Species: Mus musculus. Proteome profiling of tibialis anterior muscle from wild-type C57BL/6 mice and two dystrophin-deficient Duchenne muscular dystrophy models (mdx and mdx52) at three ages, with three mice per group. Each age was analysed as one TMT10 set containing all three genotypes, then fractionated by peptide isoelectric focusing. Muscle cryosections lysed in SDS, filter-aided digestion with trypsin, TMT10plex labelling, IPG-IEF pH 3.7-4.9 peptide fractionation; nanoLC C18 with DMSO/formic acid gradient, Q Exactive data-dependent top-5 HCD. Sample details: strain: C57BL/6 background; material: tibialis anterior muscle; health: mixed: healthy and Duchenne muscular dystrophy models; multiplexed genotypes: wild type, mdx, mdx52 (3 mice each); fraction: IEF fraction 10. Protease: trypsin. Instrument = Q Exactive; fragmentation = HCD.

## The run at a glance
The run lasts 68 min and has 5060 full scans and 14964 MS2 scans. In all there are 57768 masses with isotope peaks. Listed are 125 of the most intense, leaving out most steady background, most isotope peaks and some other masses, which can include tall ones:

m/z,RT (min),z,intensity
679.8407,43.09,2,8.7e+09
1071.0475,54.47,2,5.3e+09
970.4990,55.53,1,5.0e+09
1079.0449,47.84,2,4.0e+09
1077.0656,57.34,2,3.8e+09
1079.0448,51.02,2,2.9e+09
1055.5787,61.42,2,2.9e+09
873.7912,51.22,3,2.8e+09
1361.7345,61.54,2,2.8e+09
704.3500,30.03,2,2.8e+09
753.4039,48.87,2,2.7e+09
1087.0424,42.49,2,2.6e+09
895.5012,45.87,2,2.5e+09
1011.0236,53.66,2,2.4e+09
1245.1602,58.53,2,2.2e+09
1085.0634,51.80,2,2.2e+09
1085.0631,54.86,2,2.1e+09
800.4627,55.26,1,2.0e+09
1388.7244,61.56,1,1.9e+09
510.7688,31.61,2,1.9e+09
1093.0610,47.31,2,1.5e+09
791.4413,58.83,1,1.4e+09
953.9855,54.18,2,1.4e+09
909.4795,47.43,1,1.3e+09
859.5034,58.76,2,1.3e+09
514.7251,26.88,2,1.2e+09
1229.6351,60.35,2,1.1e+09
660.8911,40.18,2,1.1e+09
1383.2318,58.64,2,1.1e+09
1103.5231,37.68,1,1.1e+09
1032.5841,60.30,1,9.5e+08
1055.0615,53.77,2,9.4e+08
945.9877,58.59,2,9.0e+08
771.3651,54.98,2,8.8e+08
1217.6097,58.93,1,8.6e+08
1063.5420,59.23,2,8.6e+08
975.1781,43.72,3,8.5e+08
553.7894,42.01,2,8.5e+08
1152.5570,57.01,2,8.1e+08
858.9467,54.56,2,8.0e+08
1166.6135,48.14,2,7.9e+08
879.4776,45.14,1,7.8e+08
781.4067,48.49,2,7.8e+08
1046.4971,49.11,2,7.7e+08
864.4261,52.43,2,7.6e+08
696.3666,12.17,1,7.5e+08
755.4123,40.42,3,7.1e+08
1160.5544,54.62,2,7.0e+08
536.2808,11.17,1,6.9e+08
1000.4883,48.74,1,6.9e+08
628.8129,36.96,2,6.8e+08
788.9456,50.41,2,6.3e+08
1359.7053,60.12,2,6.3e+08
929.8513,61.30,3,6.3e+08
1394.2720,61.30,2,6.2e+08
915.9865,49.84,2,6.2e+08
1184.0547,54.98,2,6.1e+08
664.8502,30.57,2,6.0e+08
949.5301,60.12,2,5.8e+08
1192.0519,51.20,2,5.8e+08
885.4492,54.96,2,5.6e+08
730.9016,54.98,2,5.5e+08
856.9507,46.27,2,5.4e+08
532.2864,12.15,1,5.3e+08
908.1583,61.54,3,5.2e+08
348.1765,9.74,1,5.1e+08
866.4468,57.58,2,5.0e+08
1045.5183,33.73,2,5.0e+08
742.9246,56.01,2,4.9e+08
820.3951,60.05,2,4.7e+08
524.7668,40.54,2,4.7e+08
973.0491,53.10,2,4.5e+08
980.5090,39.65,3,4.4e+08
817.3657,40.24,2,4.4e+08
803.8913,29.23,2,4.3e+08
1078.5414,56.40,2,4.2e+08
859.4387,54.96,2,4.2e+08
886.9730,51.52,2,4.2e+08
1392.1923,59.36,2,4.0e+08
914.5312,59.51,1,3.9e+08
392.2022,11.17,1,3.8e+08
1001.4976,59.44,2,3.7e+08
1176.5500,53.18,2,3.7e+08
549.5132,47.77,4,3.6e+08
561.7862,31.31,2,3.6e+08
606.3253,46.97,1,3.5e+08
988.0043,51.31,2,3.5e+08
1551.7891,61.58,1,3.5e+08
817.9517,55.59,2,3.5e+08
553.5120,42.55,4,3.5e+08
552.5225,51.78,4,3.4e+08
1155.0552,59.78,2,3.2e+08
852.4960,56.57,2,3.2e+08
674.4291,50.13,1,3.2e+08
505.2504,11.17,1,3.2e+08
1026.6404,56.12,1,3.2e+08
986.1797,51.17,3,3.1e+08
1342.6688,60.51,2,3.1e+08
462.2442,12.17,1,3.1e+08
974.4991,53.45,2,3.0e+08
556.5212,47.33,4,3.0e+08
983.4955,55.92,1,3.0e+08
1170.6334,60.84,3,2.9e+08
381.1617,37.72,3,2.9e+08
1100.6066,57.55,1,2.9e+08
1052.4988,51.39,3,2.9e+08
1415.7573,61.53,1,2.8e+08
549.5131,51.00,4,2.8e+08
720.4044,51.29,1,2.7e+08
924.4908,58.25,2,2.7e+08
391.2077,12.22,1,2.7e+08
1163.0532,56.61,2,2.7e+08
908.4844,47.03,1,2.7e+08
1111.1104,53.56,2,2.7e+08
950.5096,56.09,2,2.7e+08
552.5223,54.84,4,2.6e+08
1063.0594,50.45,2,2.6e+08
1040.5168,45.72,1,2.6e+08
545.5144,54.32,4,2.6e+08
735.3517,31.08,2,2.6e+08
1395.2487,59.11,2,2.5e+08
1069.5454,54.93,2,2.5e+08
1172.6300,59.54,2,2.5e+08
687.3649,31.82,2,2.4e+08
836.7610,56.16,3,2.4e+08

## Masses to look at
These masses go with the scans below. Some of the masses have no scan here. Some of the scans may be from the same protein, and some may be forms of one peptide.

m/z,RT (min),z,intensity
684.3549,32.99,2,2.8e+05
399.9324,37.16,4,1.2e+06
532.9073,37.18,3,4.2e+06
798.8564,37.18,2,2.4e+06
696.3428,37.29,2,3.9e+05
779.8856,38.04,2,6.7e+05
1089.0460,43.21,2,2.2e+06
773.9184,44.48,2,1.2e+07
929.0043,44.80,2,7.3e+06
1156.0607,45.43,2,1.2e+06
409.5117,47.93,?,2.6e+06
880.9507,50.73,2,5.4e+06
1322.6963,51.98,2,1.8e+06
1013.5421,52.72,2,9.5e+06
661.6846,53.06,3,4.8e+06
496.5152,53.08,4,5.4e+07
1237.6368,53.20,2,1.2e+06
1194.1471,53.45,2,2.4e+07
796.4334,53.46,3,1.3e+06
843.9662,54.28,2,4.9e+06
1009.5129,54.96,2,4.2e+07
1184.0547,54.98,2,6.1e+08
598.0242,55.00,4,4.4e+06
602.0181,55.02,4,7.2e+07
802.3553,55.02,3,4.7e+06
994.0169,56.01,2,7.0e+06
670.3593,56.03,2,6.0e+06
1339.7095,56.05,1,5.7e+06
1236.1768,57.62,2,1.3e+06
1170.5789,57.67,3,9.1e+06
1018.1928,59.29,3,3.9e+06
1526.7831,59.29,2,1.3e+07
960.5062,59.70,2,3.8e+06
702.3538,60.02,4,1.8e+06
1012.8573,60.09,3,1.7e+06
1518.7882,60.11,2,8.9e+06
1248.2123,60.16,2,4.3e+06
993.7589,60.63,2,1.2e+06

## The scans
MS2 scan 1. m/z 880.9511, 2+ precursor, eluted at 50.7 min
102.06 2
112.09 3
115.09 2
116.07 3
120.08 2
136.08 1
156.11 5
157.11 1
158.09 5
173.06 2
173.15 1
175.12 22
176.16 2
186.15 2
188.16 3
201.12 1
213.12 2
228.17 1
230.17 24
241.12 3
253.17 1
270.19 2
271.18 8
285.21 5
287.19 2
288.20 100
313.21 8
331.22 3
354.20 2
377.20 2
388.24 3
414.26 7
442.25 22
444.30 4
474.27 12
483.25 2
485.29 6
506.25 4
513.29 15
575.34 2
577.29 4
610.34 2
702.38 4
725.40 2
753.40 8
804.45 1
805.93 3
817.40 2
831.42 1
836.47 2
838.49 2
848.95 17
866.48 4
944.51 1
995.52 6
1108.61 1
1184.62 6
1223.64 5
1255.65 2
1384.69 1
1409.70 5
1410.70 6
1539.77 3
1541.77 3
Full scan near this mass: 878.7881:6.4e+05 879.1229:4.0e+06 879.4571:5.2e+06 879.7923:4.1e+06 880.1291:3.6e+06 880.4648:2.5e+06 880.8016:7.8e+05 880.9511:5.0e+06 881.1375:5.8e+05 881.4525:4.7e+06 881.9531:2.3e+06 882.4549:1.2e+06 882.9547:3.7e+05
Peptide: (+229.16)-M(+15.99)EAPE(+14.02)IELDADLR, 0.90
Interpreted peaks: 102.06 immonium E, 112.09 immonium R-NH3, 157.11 y_1-H2O, 158.09 y_1-NH3, 175.12 y_1, 213.12 int PE(+14.02)-CO, 230.17 whole tag, 241.12 int PE(+14.02), 270.19 y_2-H2O, 271.18 y_2-NH3, 288.20 y_2, 354.20 int PE(+14.02)I, 377.20 b_1, 442.25 b_2-CH4SO, 474.27 y_4, 483.25 int PE(+14.02)IE, 506.25 b_2, 513.29 b_3-CH4SO, 577.29 b_3, 610.34 b_4-CH4SO, 702.38 y_6, 753.40 b_5-CH4SO, 817.40 b_5, 831.42 y_7, 848.95 p-CH4SO^2, 866.48 b_6-CH4SO, 944.51 y_8, 995.52 b_7-CH4SO, 1108.61 b_8-CH4SO, 1184.62 y_10, 1223.64 b_9-CH4SO, 1255.65 y_11, 1384.69 y_12, 1409.70 b_11-CH4SO, 1410.70 b_11-CH4SO iso1

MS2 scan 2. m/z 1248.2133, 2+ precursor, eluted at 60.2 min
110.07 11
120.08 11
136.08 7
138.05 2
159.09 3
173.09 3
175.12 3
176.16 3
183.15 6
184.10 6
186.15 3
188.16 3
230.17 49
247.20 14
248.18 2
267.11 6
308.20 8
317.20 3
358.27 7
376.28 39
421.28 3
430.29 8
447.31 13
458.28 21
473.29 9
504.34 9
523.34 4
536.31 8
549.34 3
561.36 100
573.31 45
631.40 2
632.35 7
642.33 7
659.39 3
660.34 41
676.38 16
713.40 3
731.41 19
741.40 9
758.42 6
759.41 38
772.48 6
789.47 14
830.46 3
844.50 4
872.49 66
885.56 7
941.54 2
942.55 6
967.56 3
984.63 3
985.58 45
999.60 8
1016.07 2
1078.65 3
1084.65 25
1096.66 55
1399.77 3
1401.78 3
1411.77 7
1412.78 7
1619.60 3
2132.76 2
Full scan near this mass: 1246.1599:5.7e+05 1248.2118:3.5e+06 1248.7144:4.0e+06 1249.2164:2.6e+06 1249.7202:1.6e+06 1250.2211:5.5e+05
Peptide: (+229.16)-K(+100.02)DSVLLVWEPPIIDGGAK(+229.16), 0.90
Interpreted peaks: 159.09 immonium W, 230.17 whole tag, 308.20 int PPI, 358.27 y_1-H2O, 376.28 y_1, 421.28 int PPII, 430.29 a_1, 447.31 y_2, 458.28 b_1, 504.34 y_3, 536.31 int PPIID, 561.36 y_4, 573.31 b_2, 632.35 a_3, 642.33 b_3-H2O, 660.34 b_3, 676.38 y_5, 731.41 a_4, 741.40 b_4-H2O, 759.41 b_4, 789.47 y_6, 844.50 a_5, 872.49 b_5, 967.56 b_6-H2O, 985.58 b_6, 999.60 y_8, 1078.65 y_9-H2O, 1084.65 b_7, 1096.66 y_9, 1399.77 b_9, 1411.77 y_11, 1412.78 y_11 iso1

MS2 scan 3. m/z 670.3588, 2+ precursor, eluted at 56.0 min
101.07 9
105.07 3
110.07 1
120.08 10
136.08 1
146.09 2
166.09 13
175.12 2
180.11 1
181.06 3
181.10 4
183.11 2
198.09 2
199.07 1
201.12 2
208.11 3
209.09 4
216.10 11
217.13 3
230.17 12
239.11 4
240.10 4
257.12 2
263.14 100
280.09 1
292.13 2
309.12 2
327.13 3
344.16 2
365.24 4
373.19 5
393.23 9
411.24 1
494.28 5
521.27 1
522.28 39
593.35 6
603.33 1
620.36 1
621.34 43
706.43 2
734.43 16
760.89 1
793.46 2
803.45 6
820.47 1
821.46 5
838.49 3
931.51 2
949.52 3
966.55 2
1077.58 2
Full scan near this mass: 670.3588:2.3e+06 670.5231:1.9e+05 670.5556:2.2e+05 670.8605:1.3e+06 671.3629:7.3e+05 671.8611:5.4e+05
Peptide: (+229.16)-YEVLSQQPF, 0.99
Interpreted peaks: 101.07 immonium Q, 120.08 immonium F, 136.08 immonium Y, 166.09 y_1, 183.11 int LS-H2O, 198.09 int SQ-H2O, 201.12 int LS, 216.10 int SQ, 230.17 whole tag, 257.12 int QQ, 263.14 y_2, 344.16 int SQQ, 365.24 a_1, 373.19 y_3-H2O, 393.23 b_1, 494.28 a_2, 522.28 b_2, 593.35 a_3, 603.33 b_3-H2O, 621.34 b_3, 706.43 a_4, 734.43 b_4, 793.46 a_5, 803.45 b_5-H2O, 821.46 b_5, 931.51 b_6-H2O, 949.52 b_6, 1077.58 b_7

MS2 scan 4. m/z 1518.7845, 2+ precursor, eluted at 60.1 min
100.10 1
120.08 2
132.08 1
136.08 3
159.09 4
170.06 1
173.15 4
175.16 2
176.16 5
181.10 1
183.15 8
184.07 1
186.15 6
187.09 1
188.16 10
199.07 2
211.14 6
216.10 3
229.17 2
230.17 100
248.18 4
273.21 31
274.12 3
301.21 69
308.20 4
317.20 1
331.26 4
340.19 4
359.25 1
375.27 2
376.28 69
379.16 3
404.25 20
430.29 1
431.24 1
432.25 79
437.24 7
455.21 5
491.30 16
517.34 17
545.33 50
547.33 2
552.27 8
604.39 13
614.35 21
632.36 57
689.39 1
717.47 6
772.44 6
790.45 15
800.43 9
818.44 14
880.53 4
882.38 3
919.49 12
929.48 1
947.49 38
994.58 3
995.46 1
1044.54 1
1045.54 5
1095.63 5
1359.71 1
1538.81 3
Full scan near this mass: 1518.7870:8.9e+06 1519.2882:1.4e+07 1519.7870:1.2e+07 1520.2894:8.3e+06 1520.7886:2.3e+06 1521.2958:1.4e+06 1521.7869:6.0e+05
Peptide: (+229.16)-AMLSWEPPLEDGGSEITNYIIDK(+229.16), 0.99
Interpreted peaks: 136.08 immonium Y, 159.09 immonium W, 183.15 int PL-CO, 211.14 int PL, 216.10 int TN, 230.17 whole tag, 273.21 a_1, 274.12 int SW, 301.21 b_1, 308.20 int PPL, 340.19 int PLE, 359.25 y_1-NH3, 376.28 y_1, 379.16 int TNY, 404.25 a_2, 432.25 b_2, 437.24 int EPPL, 455.21 int PLED, 491.30 y_2, 517.34 a_3, 545.33 b_3, 552.27 int PPLED, 604.39 y_3, 614.35 b_4-H2O, 632.36 b_4, 717.47 y_4, 790.45 a_5, 800.43 b_5-H2O, 818.44 b_5, 880.53 y_5, 919.49 a_6, 929.48 b_6-H2O, 947.49 b_6, 994.58 y_6, 1044.54 b_7, 1045.54 y_17^2, 1095.63 y_7

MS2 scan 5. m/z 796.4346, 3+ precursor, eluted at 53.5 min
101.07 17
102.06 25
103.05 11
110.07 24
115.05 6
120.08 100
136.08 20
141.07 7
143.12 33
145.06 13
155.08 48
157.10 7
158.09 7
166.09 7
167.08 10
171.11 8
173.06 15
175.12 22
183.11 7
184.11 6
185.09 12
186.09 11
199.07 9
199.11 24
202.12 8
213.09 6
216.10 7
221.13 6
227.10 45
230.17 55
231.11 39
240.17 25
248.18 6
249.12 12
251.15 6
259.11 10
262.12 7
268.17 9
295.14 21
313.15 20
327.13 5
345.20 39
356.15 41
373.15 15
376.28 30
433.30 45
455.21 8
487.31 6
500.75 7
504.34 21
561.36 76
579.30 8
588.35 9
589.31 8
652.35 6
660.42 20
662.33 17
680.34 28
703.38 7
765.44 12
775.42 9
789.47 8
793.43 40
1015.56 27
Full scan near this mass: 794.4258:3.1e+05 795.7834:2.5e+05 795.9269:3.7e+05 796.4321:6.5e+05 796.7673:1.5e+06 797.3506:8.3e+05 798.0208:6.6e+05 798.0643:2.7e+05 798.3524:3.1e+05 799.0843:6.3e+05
Peptide: (+229.16)-N(+0.98)SFTIPSQPGIPEEVGAGK(+229.16), 0.99
Interpreted peaks: 101.07 immonium Q, 102.06 immonium E, 120.08 immonium F, 230.17 whole tag, 268.17 int PGI, 295.14 int PSQ-H2O, 313.15 int PSQ, 345.20 b_1, 356.15 int PEE, 376.28 y_1, 433.30 y_2, 455.21 int PEEV, 487.31 y_3-NH3, 504.34 y_3, 561.36 y_4, 579.30 b_3, 652.35 a_4, 660.42 y_5, 662.33 b_4-H2O, 680.34 b_4, 765.44 a_5, 775.42 b_5-H2O, 789.47 y_6, 793.43 b_5, 1015.56 y_8

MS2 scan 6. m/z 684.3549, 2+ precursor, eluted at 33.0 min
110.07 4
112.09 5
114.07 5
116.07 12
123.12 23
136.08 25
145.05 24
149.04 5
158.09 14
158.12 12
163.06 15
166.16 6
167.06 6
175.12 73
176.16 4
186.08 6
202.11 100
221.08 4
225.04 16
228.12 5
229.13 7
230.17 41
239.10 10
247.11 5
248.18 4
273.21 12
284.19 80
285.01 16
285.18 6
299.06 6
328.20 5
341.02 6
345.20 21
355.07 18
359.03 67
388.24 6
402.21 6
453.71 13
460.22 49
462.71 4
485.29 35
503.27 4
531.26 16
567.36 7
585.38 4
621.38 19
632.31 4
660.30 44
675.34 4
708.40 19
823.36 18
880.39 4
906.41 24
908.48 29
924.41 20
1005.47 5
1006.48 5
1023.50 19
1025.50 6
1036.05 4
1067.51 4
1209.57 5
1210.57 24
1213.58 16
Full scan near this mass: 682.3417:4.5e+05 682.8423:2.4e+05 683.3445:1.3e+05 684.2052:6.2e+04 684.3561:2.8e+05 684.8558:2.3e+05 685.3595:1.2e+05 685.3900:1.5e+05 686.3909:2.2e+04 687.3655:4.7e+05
Peptide: (+229.16)-DDAEYTVVAR, 0.99
Interpreted peaks: 112.09 immonium R-NH3, 136.08 immonium Y, 158.09 y_1-NH3, 175.12 y_1, 229.13 y_2-NH3, 230.17 whole tag, 328.20 y_3-NH3, 345.20 b_1, 460.22 b_2, 503.27 a_3, 531.26 b_3, 632.31 a_4, 660.30 b_4, 675.34 p-H2O^2, 708.40 y_6, 823.36 b_5, 906.41 b_6-H2O, 908.48 y_8, 924.41 b_6, 1005.47 b_7-H2O, 1006.48 y_9-NH3

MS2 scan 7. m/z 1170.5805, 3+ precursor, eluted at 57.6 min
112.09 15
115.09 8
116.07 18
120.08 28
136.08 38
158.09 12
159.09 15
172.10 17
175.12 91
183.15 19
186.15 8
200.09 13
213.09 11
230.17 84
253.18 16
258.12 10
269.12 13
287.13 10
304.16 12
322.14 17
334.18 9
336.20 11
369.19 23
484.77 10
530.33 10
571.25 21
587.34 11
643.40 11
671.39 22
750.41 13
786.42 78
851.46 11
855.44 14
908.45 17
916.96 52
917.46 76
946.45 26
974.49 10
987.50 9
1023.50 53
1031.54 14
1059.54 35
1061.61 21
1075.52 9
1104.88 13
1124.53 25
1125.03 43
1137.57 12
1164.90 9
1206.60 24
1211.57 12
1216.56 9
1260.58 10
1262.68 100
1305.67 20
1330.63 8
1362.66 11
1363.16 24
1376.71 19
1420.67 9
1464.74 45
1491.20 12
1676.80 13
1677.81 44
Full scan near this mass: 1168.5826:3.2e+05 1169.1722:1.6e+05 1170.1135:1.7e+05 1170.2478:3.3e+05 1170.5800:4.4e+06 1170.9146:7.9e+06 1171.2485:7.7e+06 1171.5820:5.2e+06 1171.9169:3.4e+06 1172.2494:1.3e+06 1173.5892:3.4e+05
Peptide: (+229.16)-VNK(+100.02)DC(+57.02)IFVAWDRPDSDGGSPITGYLIER, 0.80
Interpreted peaks: 112.09 immonium R-NH3, 120.08 immonium F, 136.08 immonium Y, 158.09 y_1-NH3, 159.09 immonium W, 175.12 y_1, 213.09 int PD, 230.17 whole tag, 258.12 int AW, 287.13 y_2-NH3, 304.16 y_2, 322.14 int TGY, 334.18 int GYL, 336.20 b_3^2, 369.19 int DRP, 530.33 y_4, 643.40 a_3, 671.39 b_3, 750.41 y_6, 786.42 b_4, 851.46 y_7, 908.45 b_12-H2O^2, 916.96 y_17^2, 917.46 b_12^2, 946.45 b_5, 1023.50 b_14^2, 1031.54 a_6, 1059.54 b_6, 1061.61 y_9, 1124.53 b_16^2, 1125.03 b_16^2 iso1, 1164.90 p-NH3^3, 1206.60 b_7, 1216.56 b_19-NH3^2, 1262.68 y_12, 1305.67 b_8, 1362.66 y_24^2, 1363.16 y_24^2 iso1, 1376.71 b_9, 1464.74 y_14, 1676.80 y_16, 1677.81 b_11

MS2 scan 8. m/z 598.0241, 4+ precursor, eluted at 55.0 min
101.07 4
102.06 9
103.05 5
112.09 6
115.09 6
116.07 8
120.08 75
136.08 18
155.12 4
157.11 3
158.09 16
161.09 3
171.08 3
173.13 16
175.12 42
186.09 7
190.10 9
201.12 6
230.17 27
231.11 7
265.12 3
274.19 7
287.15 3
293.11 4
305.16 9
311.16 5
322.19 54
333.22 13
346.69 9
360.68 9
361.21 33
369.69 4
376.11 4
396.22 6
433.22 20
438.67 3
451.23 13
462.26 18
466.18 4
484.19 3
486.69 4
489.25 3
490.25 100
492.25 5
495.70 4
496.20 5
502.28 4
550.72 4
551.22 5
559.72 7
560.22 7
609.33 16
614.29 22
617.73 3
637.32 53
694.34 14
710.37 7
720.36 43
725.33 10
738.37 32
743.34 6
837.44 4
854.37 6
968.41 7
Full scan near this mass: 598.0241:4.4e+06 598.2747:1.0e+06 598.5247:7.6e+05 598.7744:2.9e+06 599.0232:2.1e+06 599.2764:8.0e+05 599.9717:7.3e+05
Peptide: (+229.16)-MEFTVTSLDENQEYEFR with a sodium ion in place of a proton (+21.982 Da); the site is not settled, 0.90
Interpreted peaks: 101.07 immonium Q, 102.06 immonium E, 112.09 immonium R-NH3, 120.08 immonium F, 136.08 immonium Y, 157.11 y_1-H2O, 158.09 y_1-NH3, 173.13 int TV-CO, 175.12 y_1, 201.12 int TV, 230.17 whole tag, 265.12 int YE-CO, 293.11 int YE, 305.16 y_2-NH3, 322.19 y_2, 333.22 a_1, 361.21 b_1, 433.22 y_3-H2O, 451.23 y_3, 462.26 a_2, 490.25 b_2, 495.70 y_7-NH3^2, 496.20 y_7-NH3^2 iso1, 559.72 y_8-H2O^2, 560.22 y_8-NH3^2, 609.33 a_3, 614.29 y_4, 617.73 y_9-NH3^2, 637.32 b_3, 710.37 a_4, 720.36 b_4-H2O, 738.37 b_4, 837.44 b_5

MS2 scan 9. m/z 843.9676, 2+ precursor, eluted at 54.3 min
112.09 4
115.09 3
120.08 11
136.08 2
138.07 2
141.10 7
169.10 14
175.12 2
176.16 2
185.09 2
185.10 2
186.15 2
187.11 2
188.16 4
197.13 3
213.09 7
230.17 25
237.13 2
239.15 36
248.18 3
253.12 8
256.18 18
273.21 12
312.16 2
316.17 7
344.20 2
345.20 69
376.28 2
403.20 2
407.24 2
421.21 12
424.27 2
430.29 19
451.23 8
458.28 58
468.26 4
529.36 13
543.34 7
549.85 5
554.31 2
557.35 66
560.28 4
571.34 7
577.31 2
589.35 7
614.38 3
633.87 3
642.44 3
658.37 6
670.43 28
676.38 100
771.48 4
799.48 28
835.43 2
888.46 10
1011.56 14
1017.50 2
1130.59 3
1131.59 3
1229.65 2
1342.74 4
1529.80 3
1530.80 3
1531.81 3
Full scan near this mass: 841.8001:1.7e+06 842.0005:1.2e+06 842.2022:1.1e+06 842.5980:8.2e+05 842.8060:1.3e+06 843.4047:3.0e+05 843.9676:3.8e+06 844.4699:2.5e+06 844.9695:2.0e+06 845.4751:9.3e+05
Peptide: (+229.16)-DLVIEPDVRPAFS, 0.99
Interpreted peaks: 112.09 immonium R-NH3, 120.08 immonium F, 141.10 int PA-CO, 169.10 int PA, 185.09 int PD-CO, 213.09 int PD, 230.17 whole tag, 253.12 y_2, 256.18 int VR, 312.16 int PDV, 316.17 int PAF, 345.20 b_1, 403.20 y_4-H2O, 421.21 y_4, 424.27 int VRPA, 430.29 a_2, 458.28 b_2, 468.26 int PDVR, 529.36 a_3, 557.35 b_3, 560.28 y_5-NH3, 577.31 y_5, 633.87 b_9^2, 642.44 a_4, 658.37 y_6-H2O, 670.43 b_4, 676.38 y_6, 771.48 a_5, 799.48 b_5, 888.46 y_8, 1011.56 b_7, 1017.50 y_9, 1130.59 y_10, 1131.59 y_10 iso1, 1229.65 y_11, 1342.74 y_12

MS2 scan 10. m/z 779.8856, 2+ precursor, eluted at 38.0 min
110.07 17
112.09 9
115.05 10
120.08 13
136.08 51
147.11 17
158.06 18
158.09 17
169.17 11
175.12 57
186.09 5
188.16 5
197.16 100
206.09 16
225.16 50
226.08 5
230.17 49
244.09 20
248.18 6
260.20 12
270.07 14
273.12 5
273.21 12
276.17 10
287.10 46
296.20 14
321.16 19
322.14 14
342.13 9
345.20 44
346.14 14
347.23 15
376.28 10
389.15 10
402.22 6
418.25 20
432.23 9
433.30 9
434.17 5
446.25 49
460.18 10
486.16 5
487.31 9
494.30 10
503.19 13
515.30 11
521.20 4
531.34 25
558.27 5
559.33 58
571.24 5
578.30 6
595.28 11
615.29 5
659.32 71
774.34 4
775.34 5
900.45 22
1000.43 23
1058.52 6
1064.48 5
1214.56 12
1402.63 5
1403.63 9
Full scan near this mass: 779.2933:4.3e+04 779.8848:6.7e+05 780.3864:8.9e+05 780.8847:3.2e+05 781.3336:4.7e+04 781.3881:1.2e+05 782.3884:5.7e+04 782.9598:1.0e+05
Peptide: (+229.16)-DTLPEDTGYYR, 0.99
Interpreted peaks: 112.09 immonium R-NH3, 136.08 immonium Y, 158.09 y_1-NH3, 175.12 y_1, 230.17 whole tag, 321.16 y_2-NH3, 322.14 int TGY, 342.13 int PED, 345.20 b_1, 418.25 a_2, 446.25 b_2, 531.34 a_3, 558.27 y_4, 559.33 b_3, 659.32 y_5, 774.34 y_6, 900.45 b_6, 1000.43 y_8, 1058.52 b_8, 1214.56 y_10

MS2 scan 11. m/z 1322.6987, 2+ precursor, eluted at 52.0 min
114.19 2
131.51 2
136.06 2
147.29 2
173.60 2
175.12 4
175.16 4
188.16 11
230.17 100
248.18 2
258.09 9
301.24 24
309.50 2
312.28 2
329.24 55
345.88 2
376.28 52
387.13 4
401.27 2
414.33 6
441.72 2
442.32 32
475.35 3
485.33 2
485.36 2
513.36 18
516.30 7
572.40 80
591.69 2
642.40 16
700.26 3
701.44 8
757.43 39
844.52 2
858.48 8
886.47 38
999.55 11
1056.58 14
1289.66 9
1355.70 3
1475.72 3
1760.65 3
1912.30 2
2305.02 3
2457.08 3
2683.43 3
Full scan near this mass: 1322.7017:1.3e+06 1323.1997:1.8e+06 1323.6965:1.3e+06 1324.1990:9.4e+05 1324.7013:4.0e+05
Peptide: (+229.16)-VLAEN(+0.98)EIGIGEPC(+57.02)ETTEPVK(+229.16), 0.99
Interpreted peaks: 230.17 whole tag, 258.09 int PC(+57.02), 301.24 a_1, 329.24 b_1, 376.28 y_1, 387.13 int EPC(+57.02), 414.33 a_2, 442.32 b_2, 475.35 y_2, 485.36 a_3, 513.36 b_3, 572.40 y_3, 642.40 b_4, 701.44 y_4, 757.43 b_5, 858.48 a_6, 886.47 b_6, 999.55 b_7, 1056.58 b_8, 1289.66 y_9, 1475.72 y_11

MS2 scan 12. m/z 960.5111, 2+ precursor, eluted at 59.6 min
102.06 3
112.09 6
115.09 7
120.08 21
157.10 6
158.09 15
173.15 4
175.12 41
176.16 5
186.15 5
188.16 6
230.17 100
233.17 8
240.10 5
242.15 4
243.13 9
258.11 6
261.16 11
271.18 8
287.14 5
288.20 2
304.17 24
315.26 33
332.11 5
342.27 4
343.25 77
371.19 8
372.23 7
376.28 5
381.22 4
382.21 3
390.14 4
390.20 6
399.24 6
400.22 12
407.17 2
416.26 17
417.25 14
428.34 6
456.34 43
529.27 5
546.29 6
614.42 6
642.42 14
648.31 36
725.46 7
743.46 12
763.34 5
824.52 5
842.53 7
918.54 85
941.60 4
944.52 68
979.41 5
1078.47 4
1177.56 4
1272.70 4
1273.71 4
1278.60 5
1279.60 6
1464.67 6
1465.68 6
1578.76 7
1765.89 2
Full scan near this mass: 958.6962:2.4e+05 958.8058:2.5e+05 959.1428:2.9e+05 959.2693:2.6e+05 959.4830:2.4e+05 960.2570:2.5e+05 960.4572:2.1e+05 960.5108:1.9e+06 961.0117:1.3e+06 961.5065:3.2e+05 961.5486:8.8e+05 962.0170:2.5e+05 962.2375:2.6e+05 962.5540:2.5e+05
Peptide: (+229.16)-LLWTVVSEDIQ(+0.98)AC(+57.02)R, 0.80
Interpreted peaks: 112.09 immonium R-NH3, 158.09 y_1-NH3, 175.12 y_1, 230.17 whole tag, 315.26 a_1, 332.11 int SED, 343.25 b_1, 428.34 a_2, 456.34 b_2, 614.42 a_3, 642.42 b_3, 648.31 y_5, 725.46 b_4-H2O, 743.46 b_4, 763.34 y_6, 824.52 b_5-H2O, 842.53 b_5, 941.60 b_6, 979.41 y_8, 1078.47 y_9, 1177.56 y_10, 1272.70 b_9, 1273.71 b_9 iso1, 1278.60 y_11, 1279.60 y_11 iso1, 1464.67 y_12, 1465.68 y_12 iso1

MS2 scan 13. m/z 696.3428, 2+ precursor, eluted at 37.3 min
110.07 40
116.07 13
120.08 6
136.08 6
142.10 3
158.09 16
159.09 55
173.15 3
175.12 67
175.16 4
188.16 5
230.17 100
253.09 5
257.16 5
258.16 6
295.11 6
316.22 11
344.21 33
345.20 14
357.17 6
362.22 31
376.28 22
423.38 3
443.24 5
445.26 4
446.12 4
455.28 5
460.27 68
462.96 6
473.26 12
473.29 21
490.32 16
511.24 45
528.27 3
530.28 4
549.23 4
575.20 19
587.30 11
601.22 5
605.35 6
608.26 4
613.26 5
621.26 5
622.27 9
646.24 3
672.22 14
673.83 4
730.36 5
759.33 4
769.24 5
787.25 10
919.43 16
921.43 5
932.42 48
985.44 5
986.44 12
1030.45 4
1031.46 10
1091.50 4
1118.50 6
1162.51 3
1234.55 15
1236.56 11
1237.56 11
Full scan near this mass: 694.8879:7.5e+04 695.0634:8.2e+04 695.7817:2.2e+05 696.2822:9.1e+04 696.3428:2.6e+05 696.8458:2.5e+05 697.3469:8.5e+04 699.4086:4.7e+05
Peptide: (+229.16)-NEGGE(+14.02)SDWVR, 0.90
Interpreted peaks: 158.09 y_1-NH3, 159.09 immonium W, 175.12 y_1, 230.17 whole tag, 257.16 y_2-NH3, 316.22 a_1, 344.21 b_1, 443.24 y_3-NH3, 445.26 a_2, 460.27 y_3, 473.26 b_2, 530.28 b_3, 587.30 b_4, 730.36 b_5, 919.43 y_8, 932.42 b_7, 1030.45 y_9-H2O, 1118.50 b_8

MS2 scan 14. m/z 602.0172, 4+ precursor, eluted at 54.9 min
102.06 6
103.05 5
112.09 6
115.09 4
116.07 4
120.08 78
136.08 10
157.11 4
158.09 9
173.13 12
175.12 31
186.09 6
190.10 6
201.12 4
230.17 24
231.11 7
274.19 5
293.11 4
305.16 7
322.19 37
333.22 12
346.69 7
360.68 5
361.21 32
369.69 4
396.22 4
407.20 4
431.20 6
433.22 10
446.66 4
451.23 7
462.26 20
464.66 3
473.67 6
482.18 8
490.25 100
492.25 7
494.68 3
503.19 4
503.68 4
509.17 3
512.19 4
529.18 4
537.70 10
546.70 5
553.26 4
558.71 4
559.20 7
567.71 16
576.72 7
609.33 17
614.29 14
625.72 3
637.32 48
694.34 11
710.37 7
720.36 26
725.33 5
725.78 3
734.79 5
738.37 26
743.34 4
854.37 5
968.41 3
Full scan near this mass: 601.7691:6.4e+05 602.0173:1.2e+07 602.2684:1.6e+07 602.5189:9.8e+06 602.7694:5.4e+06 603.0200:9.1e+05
Compared with scan 8, the neutral mass is about 15.97 Da heavier. The peaks in common include scan 8's b_1, b_2, b_3, b_4, y_1, y_2, y_3 and y_4.
Peptide: (+229.16)-MEFTVTSLDENQEYEFR and a calcium ion in place of two protons (+37.947 Da), position not fixed by the fragments, 0.90
Interpreted peaks: 102.06 immonium E, 112.09 immonium R-NH3, 120.08 immonium F, 136.08 immonium Y, 157.11 y_1-H2O, 158.09 y_1-NH3, 173.13 int TV-CO, 175.12 y_1, 201.12 int TV, 230.17 whole tag, 293.11 int YE, 305.16 y_2-NH3, 322.19 y_2, 333.22 a_1, 361.21 b_1, 433.22 y_3-H2O, 446.66 y_6-NH3^2, 451.23 y_3, 462.26 a_2, 490.25 b_2, 503.19 y_7-H2O^2, 503.68 y_7-NH3^2, 512.19 y_7^2, 567.71 y_8-H2O^2, 576.72 y_8^2, 609.33 a_3, 614.29 y_4, 625.72 y_9-NH3^2, 637.32 b_3, 710.37 a_4, 720.36 b_4-H2O, 738.37 b_4

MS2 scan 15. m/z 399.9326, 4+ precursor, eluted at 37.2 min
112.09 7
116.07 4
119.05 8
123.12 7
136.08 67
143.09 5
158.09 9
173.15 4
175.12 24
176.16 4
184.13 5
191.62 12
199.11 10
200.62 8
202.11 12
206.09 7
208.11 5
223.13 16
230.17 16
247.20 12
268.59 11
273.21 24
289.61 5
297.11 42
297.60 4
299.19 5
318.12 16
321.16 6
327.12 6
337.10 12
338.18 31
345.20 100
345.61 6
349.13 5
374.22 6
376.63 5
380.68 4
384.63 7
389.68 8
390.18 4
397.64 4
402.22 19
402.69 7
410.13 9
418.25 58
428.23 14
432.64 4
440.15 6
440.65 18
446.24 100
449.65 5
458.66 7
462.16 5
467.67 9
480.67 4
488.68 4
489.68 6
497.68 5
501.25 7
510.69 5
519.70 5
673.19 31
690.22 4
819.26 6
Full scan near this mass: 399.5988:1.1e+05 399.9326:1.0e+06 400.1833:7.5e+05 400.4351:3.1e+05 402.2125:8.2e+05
Against scan 10, the neutral mass is about 37.94 Da heavier. Shared peaks include scan 10's b_1, b_2 and y_1.
Peptide: (+229.16)-DTLPEDTGYYR plus a calcium ion in place of two protons (+37.947 Da), site not determined, 0.90
Interpreted peaks: 112.09 immonium R-NH3, 136.08 immonium Y, 158.09 y_1-NH3, 175.12 y_1, 230.17 whole tag, 321.16 y_2-NH3, 338.18 y_2, 345.20 b_1, 397.64 y_6-H2O^2, 418.25 a_2, 428.23 b_2-H2O, 446.24 b_2, 462.16 y_7-H2O^2, 501.25 y_3, 510.69 y_8-H2O^2, 519.70 y_8^2

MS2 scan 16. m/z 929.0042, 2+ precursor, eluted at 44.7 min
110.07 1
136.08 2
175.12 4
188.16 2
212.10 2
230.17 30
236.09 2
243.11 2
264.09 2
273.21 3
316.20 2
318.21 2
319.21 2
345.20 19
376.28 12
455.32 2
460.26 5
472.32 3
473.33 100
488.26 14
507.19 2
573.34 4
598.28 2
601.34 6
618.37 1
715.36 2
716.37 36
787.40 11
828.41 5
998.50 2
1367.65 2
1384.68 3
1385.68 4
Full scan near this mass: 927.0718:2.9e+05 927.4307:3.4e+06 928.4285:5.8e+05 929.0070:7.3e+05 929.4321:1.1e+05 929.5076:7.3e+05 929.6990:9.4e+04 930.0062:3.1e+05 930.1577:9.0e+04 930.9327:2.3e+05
Peptide: (+229.16)-DE(+14.02)IDAPNASLDPK(+229.16), 0.90
Interpreted peaks: 212.10 int PN, 230.17 whole tag, 345.20 b_1, 376.28 y_1, 455.32 y_2-H2O, 460.26 a_2, 473.33 y_2, 488.26 b_2, 573.34 a_3, 598.28 int PNASLD, 601.34 b_3, 716.37 b_4, 787.40 b_5, 998.50 b_7, 1367.65 b_11-NH3, 1384.68 b_11, 1385.68 b_11 iso1

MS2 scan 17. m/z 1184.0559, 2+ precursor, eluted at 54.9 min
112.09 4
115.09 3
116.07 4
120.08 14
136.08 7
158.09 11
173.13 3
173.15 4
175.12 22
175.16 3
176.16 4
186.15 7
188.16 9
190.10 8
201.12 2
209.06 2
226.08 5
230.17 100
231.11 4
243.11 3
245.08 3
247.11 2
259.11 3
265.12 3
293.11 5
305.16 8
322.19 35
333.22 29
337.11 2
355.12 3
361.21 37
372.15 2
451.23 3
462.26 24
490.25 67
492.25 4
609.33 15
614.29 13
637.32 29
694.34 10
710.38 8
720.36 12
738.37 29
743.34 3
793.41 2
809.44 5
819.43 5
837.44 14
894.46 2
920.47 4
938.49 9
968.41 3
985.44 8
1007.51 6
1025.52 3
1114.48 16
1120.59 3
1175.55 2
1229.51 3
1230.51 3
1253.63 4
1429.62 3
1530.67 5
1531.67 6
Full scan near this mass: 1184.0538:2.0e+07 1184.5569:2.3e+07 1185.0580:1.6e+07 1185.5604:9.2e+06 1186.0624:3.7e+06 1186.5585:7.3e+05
Against scan 8, the neutral mass is about 21.97 Da lighter. Shared peaks include scan 8's b_2, b_3, b_4, b_5, y_1, y_2, y_3 and y_4.
Peptide: (+229.16)-MEFTVTSLDENQEYEFR, 0.99
Interpreted peaks: 112.09 immonium R-NH3, 120.08 immonium F, 136.08 immonium Y, 158.09 y_1-NH3, 173.13 int TV-CO, 175.12 y_1, 201.12 int TV, 230.17 whole tag, 243.11 int NQ, 245.08 int DE, 265.12 int EY-CO, 293.11 int EY, 305.16 y_2-NH3, 322.19 y_2, 333.22 a_1, 361.21 b_1, 372.15 int ENQ, 451.23 y_3, 462.26 a_2, 490.25 b_2, 609.33 a_3, 614.29 y_4, 637.32 b_3, 710.38 a_4, 720.36 b_4-H2O, 738.37 b_4, 743.34 y_5, 809.44 a_5, 819.43 b_5-H2O, 837.44 b_5, 920.47 b_6-H2O, 938.49 b_6, 968.41 y_7-NH3, 985.44 y_7, 1007.51 b_7-H2O, 1025.52 b_7, 1114.48 y_8, 1120.59 b_8-H2O, 1175.55 p-NH3^2, 1229.51 y_9, 1230.51 y_9 iso1, 1253.63 b_9, 1429.62 y_11, 1530.67 y_12, 1531.67 y_12 iso1

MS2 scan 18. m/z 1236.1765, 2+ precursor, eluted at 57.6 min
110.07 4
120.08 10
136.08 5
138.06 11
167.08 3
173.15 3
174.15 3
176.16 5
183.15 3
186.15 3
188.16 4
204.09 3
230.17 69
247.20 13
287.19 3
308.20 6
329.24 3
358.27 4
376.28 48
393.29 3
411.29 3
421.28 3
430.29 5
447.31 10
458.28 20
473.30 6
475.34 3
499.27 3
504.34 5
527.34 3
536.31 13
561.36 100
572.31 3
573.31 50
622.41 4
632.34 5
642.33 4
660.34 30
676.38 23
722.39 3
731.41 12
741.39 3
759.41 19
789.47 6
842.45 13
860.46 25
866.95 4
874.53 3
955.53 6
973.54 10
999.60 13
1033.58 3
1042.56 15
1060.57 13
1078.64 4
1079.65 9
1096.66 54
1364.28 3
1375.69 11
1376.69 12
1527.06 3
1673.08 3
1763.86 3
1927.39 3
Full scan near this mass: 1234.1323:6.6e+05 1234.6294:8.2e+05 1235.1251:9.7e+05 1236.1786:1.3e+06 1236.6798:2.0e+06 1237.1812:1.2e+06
Peptide: (+229.16)-K(+100.02)DSVTLSWEPPLIDGGAK(+229.16), 0.90
Interpreted peaks: 230.17 whole tag, 308.20 int PPL, 358.27 y_1-H2O, 376.28 y_1, 421.28 int PPLI, 430.29 a_1, 447.31 y_2, 458.28 b_1, 504.34 y_3, 536.31 int PPLID, 561.36 y_4, 573.31 b_2, 632.34 a_3, 642.33 b_3-H2O, 660.34 b_3, 676.38 y_5, 731.41 a_4, 759.41 b_4, 789.47 y_6, 842.45 b_5-H2O, 860.46 b_5, 955.53 b_6-H2O, 973.54 b_6, 999.60 y_8, 1042.56 b_7-H2O, 1060.57 b_7, 1078.64 y_9-H2O, 1096.66 y_9, 1375.69 b_9, 1376.69 b_9 iso1

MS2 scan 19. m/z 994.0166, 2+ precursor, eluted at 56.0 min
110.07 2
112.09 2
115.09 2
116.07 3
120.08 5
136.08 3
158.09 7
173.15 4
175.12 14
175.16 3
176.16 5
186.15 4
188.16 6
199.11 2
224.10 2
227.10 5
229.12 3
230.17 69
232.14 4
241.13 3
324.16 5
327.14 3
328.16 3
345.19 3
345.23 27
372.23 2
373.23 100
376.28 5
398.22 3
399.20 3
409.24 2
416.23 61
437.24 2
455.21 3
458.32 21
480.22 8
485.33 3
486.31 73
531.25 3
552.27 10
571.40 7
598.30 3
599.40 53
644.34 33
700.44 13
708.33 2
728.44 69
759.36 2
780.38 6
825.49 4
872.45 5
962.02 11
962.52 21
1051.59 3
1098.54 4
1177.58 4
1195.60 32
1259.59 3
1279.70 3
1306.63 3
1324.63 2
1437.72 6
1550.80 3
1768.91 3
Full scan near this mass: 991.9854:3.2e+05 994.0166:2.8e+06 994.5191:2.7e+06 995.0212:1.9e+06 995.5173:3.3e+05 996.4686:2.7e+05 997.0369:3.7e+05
Peptide: (+229.16)-E(+14.02)ILEPPEIDLDASM(+15.99)R, 0.90
Interpreted peaks: 112.09 immonium R-NH3, 158.09 y_1-NH3, 175.12 y_1, 199.11 int EP-CO, 227.10 int EP, 229.12 int ID, 230.17 whole tag, 324.16 int EPP, 345.19 y_3-CH4SO, 345.23 a_1, 373.23 b_1, 416.23 y_4-CH4SO, 437.24 int LEPP, 455.21 int PEID, 458.32 a_2, 480.22 y_4, 486.31 b_2, 531.25 y_5-CH4SO, 552.27 int PPEID, 571.40 a_3, 599.40 b_3, 644.34 y_6-CH4SO, 700.44 a_4, 708.33 y_6, 728.44 b_4, 759.36 y_7-CH4SO, 825.49 b_5, 872.45 y_8-CH4SO, 962.02 p-CH4SO^2, 962.52 p-CH4SO^2 iso1, 1051.59 b_7, 1098.54 y_10-CH4SO, 1195.60 y_11-CH4SO, 1259.59 y_11, 1279.70 b_9, 1324.63 y_12-CH4SO, 1437.72 y_13-CH4SO, 1550.80 y_14-CH4SO

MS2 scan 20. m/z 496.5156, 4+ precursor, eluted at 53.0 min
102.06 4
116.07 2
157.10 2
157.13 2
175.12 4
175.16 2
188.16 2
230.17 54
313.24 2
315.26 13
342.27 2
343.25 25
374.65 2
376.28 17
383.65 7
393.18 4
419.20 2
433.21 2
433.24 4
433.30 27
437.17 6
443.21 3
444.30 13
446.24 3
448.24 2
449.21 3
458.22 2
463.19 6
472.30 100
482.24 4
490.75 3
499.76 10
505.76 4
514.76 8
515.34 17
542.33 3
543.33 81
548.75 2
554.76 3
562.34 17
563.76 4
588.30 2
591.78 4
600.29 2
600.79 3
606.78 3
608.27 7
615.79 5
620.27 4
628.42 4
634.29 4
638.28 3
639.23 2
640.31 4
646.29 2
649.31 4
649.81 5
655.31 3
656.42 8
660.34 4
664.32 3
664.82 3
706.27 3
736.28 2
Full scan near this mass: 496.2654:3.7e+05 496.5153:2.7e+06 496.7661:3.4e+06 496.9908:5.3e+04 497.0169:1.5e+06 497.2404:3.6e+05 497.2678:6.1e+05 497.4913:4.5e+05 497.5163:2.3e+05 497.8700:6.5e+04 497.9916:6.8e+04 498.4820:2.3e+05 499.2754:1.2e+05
Peptide: (+229.16)-IEALPSDISIDEGK(+229.16), carrying a calcium ion in place of two protons (+37.947 Da) at an undetermined site, 0.90
Interpreted peaks: 102.06 immonium E, 230.17 whole tag, 315.26 a_1, 343.25 b_1, 376.28 y_1, 433.30 y_2, 444.30 a_2, 449.21 y_6-H2O^2, 458.22 y_6^2, 472.30 b_2, 505.76 y_7-H2O^2, 514.76 y_7^2, 515.34 a_3, 543.33 b_3, 563.76 y_8-NH3^2, 600.29 y_3, 606.78 y_9-H2O^2, 615.79 y_9^2, 628.42 a_4, 655.31 y_10-H2O^2, 656.42 b_4, 664.32 y_10^2, 664.82 y_10^2 iso1

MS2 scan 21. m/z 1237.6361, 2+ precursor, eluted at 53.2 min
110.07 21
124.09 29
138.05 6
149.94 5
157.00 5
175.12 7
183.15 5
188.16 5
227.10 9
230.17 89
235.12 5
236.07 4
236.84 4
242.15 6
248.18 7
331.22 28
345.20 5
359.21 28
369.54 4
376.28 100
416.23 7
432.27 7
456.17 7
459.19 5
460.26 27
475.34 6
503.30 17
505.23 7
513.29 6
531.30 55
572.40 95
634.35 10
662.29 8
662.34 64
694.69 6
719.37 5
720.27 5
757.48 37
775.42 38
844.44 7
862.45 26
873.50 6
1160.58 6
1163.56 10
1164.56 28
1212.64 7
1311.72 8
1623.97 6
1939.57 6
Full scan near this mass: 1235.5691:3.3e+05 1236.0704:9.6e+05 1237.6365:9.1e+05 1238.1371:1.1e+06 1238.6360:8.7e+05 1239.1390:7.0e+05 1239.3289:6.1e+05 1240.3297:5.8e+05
Peptide: (+229.16)-ETAMLSWDVPENDGGAPVK(+229.16), 0.99
Interpreted peaks: 227.10 int PE, 230.17 whole tag, 331.22 a_1, 359.21 b_1, 376.28 y_1, 432.27 a_2, 456.17 int PEND, 460.26 b_2, 475.34 y_2, 503.30 a_3, 513.29 b_3-H2O, 531.30 b_3, 572.40 y_3, 634.35 a_4, 662.34 b_4, 757.48 y_6, 775.42 b_5, 844.44 b_6-H2O, 862.45 b_6, 1163.56 b_8, 1212.64 y_10, 1311.72 y_11

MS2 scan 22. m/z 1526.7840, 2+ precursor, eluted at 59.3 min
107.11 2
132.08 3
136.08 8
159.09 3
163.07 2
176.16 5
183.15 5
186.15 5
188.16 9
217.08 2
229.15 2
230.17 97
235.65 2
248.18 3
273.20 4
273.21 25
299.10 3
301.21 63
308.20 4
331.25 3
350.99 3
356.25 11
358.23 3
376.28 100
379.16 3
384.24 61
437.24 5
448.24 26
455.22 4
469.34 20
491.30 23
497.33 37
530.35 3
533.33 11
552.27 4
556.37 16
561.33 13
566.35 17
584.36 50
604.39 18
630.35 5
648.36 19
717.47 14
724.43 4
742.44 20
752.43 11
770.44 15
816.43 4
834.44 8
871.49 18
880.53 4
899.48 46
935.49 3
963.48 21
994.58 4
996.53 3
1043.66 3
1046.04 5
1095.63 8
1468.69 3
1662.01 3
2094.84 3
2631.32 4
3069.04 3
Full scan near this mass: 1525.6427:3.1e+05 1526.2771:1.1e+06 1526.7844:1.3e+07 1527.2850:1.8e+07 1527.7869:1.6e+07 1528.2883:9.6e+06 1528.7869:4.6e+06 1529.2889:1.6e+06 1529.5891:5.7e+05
Relative to scan 4, the neutral mass is about 16.00 Da heavier. Shared peaks include that scan's b_1, y_1, y_2, y_3, y_4, y_5, y_6 and y_7. Moved by the same mass: scan 4's b_2 to 448.24, b_3 to 561.33, b_4 to 648.36, b_5 to 834.44, b_6 to 963.48.
Peptide: (+229.16)-AM(+15.99)LSWEPPLEDGGSEITNYIIDK(+229.16), 0.99
Interpreted peaks: 136.08 immonium Y, 159.09 immonium W, 217.08 int SE, 230.17 whole tag, 273.21 a_1, 301.21 b_1, 308.20 int PPL, 376.28 y_1, 379.16 int TNY, 384.24 b_2-CH4SO, 437.24 int EPPL, 448.24 b_2, 455.22 int PLED, 491.30 y_2, 497.33 b_3-CH4SO, 533.33 a_3, 552.27 int PPLED, 561.33 b_3, 584.36 b_4-CH4SO, 604.39 y_3, 630.35 b_4-H2O, 648.36 b_4, 717.47 y_4, 770.44 b_5-CH4SO, 816.43 b_5-H2O, 834.44 b_5, 880.53 y_5, 899.48 b_6-CH4SO, 935.49 a_6, 963.48 b_6, 994.58 y_6, 996.53 b_7-CH4SO, 1095.63 y_7

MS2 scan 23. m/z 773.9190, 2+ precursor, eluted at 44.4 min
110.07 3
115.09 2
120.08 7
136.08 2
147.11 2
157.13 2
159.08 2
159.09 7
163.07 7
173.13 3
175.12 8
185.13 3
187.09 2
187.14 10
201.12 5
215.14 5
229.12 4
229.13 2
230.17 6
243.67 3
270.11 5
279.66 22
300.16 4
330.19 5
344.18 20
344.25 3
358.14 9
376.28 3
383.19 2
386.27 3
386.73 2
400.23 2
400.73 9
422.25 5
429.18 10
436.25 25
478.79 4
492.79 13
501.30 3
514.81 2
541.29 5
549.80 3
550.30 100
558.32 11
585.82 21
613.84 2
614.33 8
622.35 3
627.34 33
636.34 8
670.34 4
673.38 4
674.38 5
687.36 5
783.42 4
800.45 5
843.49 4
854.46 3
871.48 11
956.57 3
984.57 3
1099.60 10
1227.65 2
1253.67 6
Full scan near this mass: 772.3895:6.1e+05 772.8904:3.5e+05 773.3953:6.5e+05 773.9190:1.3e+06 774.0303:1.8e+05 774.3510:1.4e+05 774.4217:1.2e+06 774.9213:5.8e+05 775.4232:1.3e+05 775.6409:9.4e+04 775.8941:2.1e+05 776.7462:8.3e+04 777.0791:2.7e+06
Peptide: (+229.16)-RGDEIALDATISG, 0.99
Interpreted peaks: 157.13 int IA-CO, 163.07 y_2, 173.13 int IS-CO, 185.13 int IA, 187.14 int TI-CO, 201.12 int IS, 215.14 int TI, 229.12 int LD, 230.17 whole tag, 300.16 int ALD, 386.27 b_1, 436.25 b_6^2, 492.79 b_7^2, 541.29 b_3-NH3, 550.30 b_8^2, 558.32 b_3, 585.82 b_9^2, 627.34 b_10-H2O^2, 636.34 b_10^2, 670.34 b_4-NH3, 687.36 b_4, 783.42 b_5-NH3, 800.45 b_5, 843.49 a_6, 854.46 b_6-NH3, 871.48 b_6, 956.57 a_7, 984.57 b_7, 1099.60 b_8, 1253.67 b_10-H2O

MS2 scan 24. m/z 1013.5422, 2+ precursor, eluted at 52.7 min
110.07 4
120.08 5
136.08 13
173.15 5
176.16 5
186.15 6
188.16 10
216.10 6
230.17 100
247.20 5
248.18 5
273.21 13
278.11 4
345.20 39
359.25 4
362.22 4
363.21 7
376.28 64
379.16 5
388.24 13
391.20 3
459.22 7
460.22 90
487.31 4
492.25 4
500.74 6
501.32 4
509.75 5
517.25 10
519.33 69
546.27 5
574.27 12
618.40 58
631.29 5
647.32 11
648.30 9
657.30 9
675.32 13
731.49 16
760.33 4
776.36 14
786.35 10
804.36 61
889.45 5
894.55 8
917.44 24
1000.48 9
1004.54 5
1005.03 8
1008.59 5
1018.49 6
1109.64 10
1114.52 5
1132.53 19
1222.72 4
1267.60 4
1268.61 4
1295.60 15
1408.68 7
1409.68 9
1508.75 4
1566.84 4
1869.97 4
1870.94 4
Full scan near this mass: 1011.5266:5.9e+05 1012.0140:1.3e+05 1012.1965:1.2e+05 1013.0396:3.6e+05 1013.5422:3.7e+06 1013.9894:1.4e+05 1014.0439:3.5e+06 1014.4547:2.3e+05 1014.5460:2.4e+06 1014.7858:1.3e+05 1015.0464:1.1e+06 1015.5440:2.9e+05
Peptide: (+229.16)-DDGGTEITNYIVE(+14.02)K(+229.16), 0.90
Interpreted peaks: 136.08 immonium Y, 216.10 int TN, 230.17 whole tag, 278.11 int NY, 345.20 b_1, 359.25 y_1-NH3, 376.28 y_1, 379.16 int TNY, 391.20 int NYI, 460.22 b_2, 492.25 int ITNY, 501.32 y_2-H2O, 517.25 b_3, 519.33 y_2, 546.27 a_4, 574.27 b_4, 618.40 y_3, 647.32 a_5, 657.30 b_5-H2O, 675.32 b_5, 731.49 y_4, 776.36 a_6, 786.35 b_6-H2O, 804.36 b_6, 889.45 a_7, 894.55 y_5, 917.44 b_7, 1000.48 b_8-H2O, 1004.54 p-H2O^2, 1005.03 p-NH3^2, 1008.59 y_6, 1018.49 b_8, 1109.64 y_7, 1114.52 b_9-H2O, 1132.53 b_9, 1222.72 y_8, 1267.60 a_10, 1268.61 a_10 iso1, 1295.60 b_10, 1408.68 b_11, 1409.68 b_11 iso1

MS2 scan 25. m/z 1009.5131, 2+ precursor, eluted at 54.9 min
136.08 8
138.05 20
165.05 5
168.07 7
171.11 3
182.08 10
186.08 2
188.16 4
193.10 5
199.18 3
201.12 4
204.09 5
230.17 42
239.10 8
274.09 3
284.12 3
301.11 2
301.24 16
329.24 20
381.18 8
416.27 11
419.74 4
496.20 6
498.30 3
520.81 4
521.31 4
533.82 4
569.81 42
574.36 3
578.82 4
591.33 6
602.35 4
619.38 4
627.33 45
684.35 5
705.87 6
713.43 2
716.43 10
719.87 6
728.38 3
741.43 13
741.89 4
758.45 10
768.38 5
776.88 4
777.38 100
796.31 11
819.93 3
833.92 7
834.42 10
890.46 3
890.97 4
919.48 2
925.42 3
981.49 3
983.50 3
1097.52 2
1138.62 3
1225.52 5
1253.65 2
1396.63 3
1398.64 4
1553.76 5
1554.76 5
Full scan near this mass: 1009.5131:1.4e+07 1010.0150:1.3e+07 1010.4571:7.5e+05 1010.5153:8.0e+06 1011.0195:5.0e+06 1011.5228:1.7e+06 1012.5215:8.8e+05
Peptide: (+229.16)-VSWRPPADDGGADILGY, 0.99
Interpreted peaks: 136.08 immonium Y, 171.11 int LG, 182.08 y_1, 230.17 whole tag, 239.10 y_2, 284.12 int PAD, 301.11 int DGGA, 301.24 a_1, 329.24 b_1, 381.18 int PPAD, 416.27 b_2, 496.20 int PPADD, 569.81 b_8^2, 574.36 a_3, 602.35 b_3, 627.33 b_9^2, 684.35 b_11^2, 719.87 b_12^2, 741.43 b_4-NH3, 758.45 b_4, 768.38 b_13-H2O^2, 777.38 b_13^2, 833.92 b_14^2, 834.42 b_14^2 iso1, 890.46 b_15^2, 890.97 b_15^2 iso1, 1138.62 b_8, 1253.65 b_9, 1553.76 b_13, 1554.76 b_13 iso1

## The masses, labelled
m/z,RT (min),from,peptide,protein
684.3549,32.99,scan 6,(+229.16)-DDAEYTVVAR,Ttn
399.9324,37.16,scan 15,(+229.16)-DTLPEDTGYYR + a calcium ion in place of two protons (+37.947 Da) (site open),Ttn
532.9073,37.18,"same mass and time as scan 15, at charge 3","(+229.16)-DTLPEDTGYYR, carrying a calcium ion in place of two protons (+37.947 Da) at an undetermined site",Ttn
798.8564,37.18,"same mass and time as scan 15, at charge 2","(+229.16)-DTLPEDTGYYR plus a calcium ion in place of two protons (+37.947 Da), site not determined",Ttn
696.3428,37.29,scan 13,(+229.16)-NEGGE(+14.02)SDWVR,Ttn
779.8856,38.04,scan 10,(+229.16)-DTLPEDTGYYR,Ttn
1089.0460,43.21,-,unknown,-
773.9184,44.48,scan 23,(+229.16)-RGDEIALDATISG,Ttn
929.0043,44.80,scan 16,(+229.16)-DE(+14.02)IDAPNASLDPK(+229.16),Ttn
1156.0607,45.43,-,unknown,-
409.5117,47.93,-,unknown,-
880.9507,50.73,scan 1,(+229.16)-M(+15.99)EAPE(+14.02)IELDADLR,Ttn
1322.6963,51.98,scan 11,(+229.16)-VLAEN(+0.98)EIGIGEPC(+57.02)ETTEPVK(+229.16),Ttn
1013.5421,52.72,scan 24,(+229.16)-DDGGTEITNYIVE(+14.02)K(+229.16),Ttn
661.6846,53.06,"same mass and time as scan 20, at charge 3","(+229.16)-IEALPSDISIDEGK(+229.16), carrying a calcium ion in place of two protons (+37.947 Da) at an undetermined site",Ttn
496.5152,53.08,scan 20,(+229.16)-IEALPSDISIDEGK(+229.16) with a calcium ion in place of two protons (+37.947 Da) (unlocalised),Ttn
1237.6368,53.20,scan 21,(+229.16)-ETAMLSWDVPENDGGAPVK(+229.16),Ttn
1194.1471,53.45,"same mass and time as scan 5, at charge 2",(+229.16)-N(+0.98)SFTIPSQPGIPEEVGAGK(+229.16),Ttn
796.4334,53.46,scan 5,(+229.16)-N(+0.98)SFTIPSQPGIPEEVGAGK(+229.16),Ttn
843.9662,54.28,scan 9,(+229.16)-DLVIEPDVRPAFS,Ttn
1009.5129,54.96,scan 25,(+229.16)-VSWRPPADDGGADILGY,Ttn
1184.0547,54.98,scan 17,(+229.16)-MEFTVTSLDENQEYEFR,Ttn
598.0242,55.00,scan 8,"(+229.16)-MEFTVTSLDENQEYEFR and a sodium ion in place of a proton (+21.982 Da), position not fixed by the fragments",Ttn
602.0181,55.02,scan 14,"(+229.16)-MEFTVTSLDENQEYEFR, carrying a calcium ion in place of two protons (+37.947 Da) at an undetermined site",Ttn
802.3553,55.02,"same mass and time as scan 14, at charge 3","(+229.16)-MEFTVTSLDENQEYEFR and a calcium ion in place of two protons (+37.947 Da), position not fixed by the fragments",Ttn
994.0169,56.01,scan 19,(+229.16)-E(+14.02)ILEPPEIDLDASM(+15.99)R,Ttn
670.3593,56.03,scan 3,(+229.16)-YEVLSQQPF,Ttn
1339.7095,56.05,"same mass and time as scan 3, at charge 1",(+229.16)-YEVLSQQPF,Ttn
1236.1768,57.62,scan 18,(+229.16)-K(+100.02)DSVTLSWEPPLIDGGAK(+229.16),Ttn
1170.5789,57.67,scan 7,(+229.16)-VNK(+100.02)DC(+57.02)IFVAWDRPDSDGGSPITGYLIER (uncertain),"Ttn, if the peptide is right"
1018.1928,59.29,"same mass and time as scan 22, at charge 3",(+229.16)-AM(+15.99)LSWEPPLEDGGSEITNYIIDK(+229.16),Ttn
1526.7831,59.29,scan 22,(+229.16)-AM(+15.99)LSWEPPLEDGGSEITNYIIDK(+229.16),Ttn
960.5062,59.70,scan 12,(+229.16)-LLWTVVSEDIQ(+0.98)AC(+57.02)R (uncertain),"Ttn, if the peptide is right"
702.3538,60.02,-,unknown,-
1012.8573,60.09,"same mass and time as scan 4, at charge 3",(+229.16)-AMLSWEPPLEDGGSEITNYIIDK(+229.16),Ttn
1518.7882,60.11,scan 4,(+229.16)-AMLSWEPPLEDGGSEITNYIIDK(+229.16),Ttn
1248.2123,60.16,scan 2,(+229.16)-K(+100.02)DSVLLVWEPPIIDGGAK(+229.16),Ttn
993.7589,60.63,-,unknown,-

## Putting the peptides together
- Scans 1, 2, 3, 4, 5, 6, 8, 9, 10, 11, 13, 14, 15, 16, 17, 18, 19, 20, 21, 22, 23, 24 and 25: 19 peptides of Titin (Ttn, A2ASS6). These scans cover residues 16482-16494, 19968-19977, 20349-20365, 20388-20402, 21194-21216, 25014-25026, 25918-25935, 26489-26501, 26891-26903, 27001-27018, 28081-28099, 29228-29247, 30556-30569, 31024-31042, 32036-32052, 33547-33556, 33645-33655, 34149-34157 and 35120-35133 of its 35213 residues. Scans 7 and 12 may belong here too.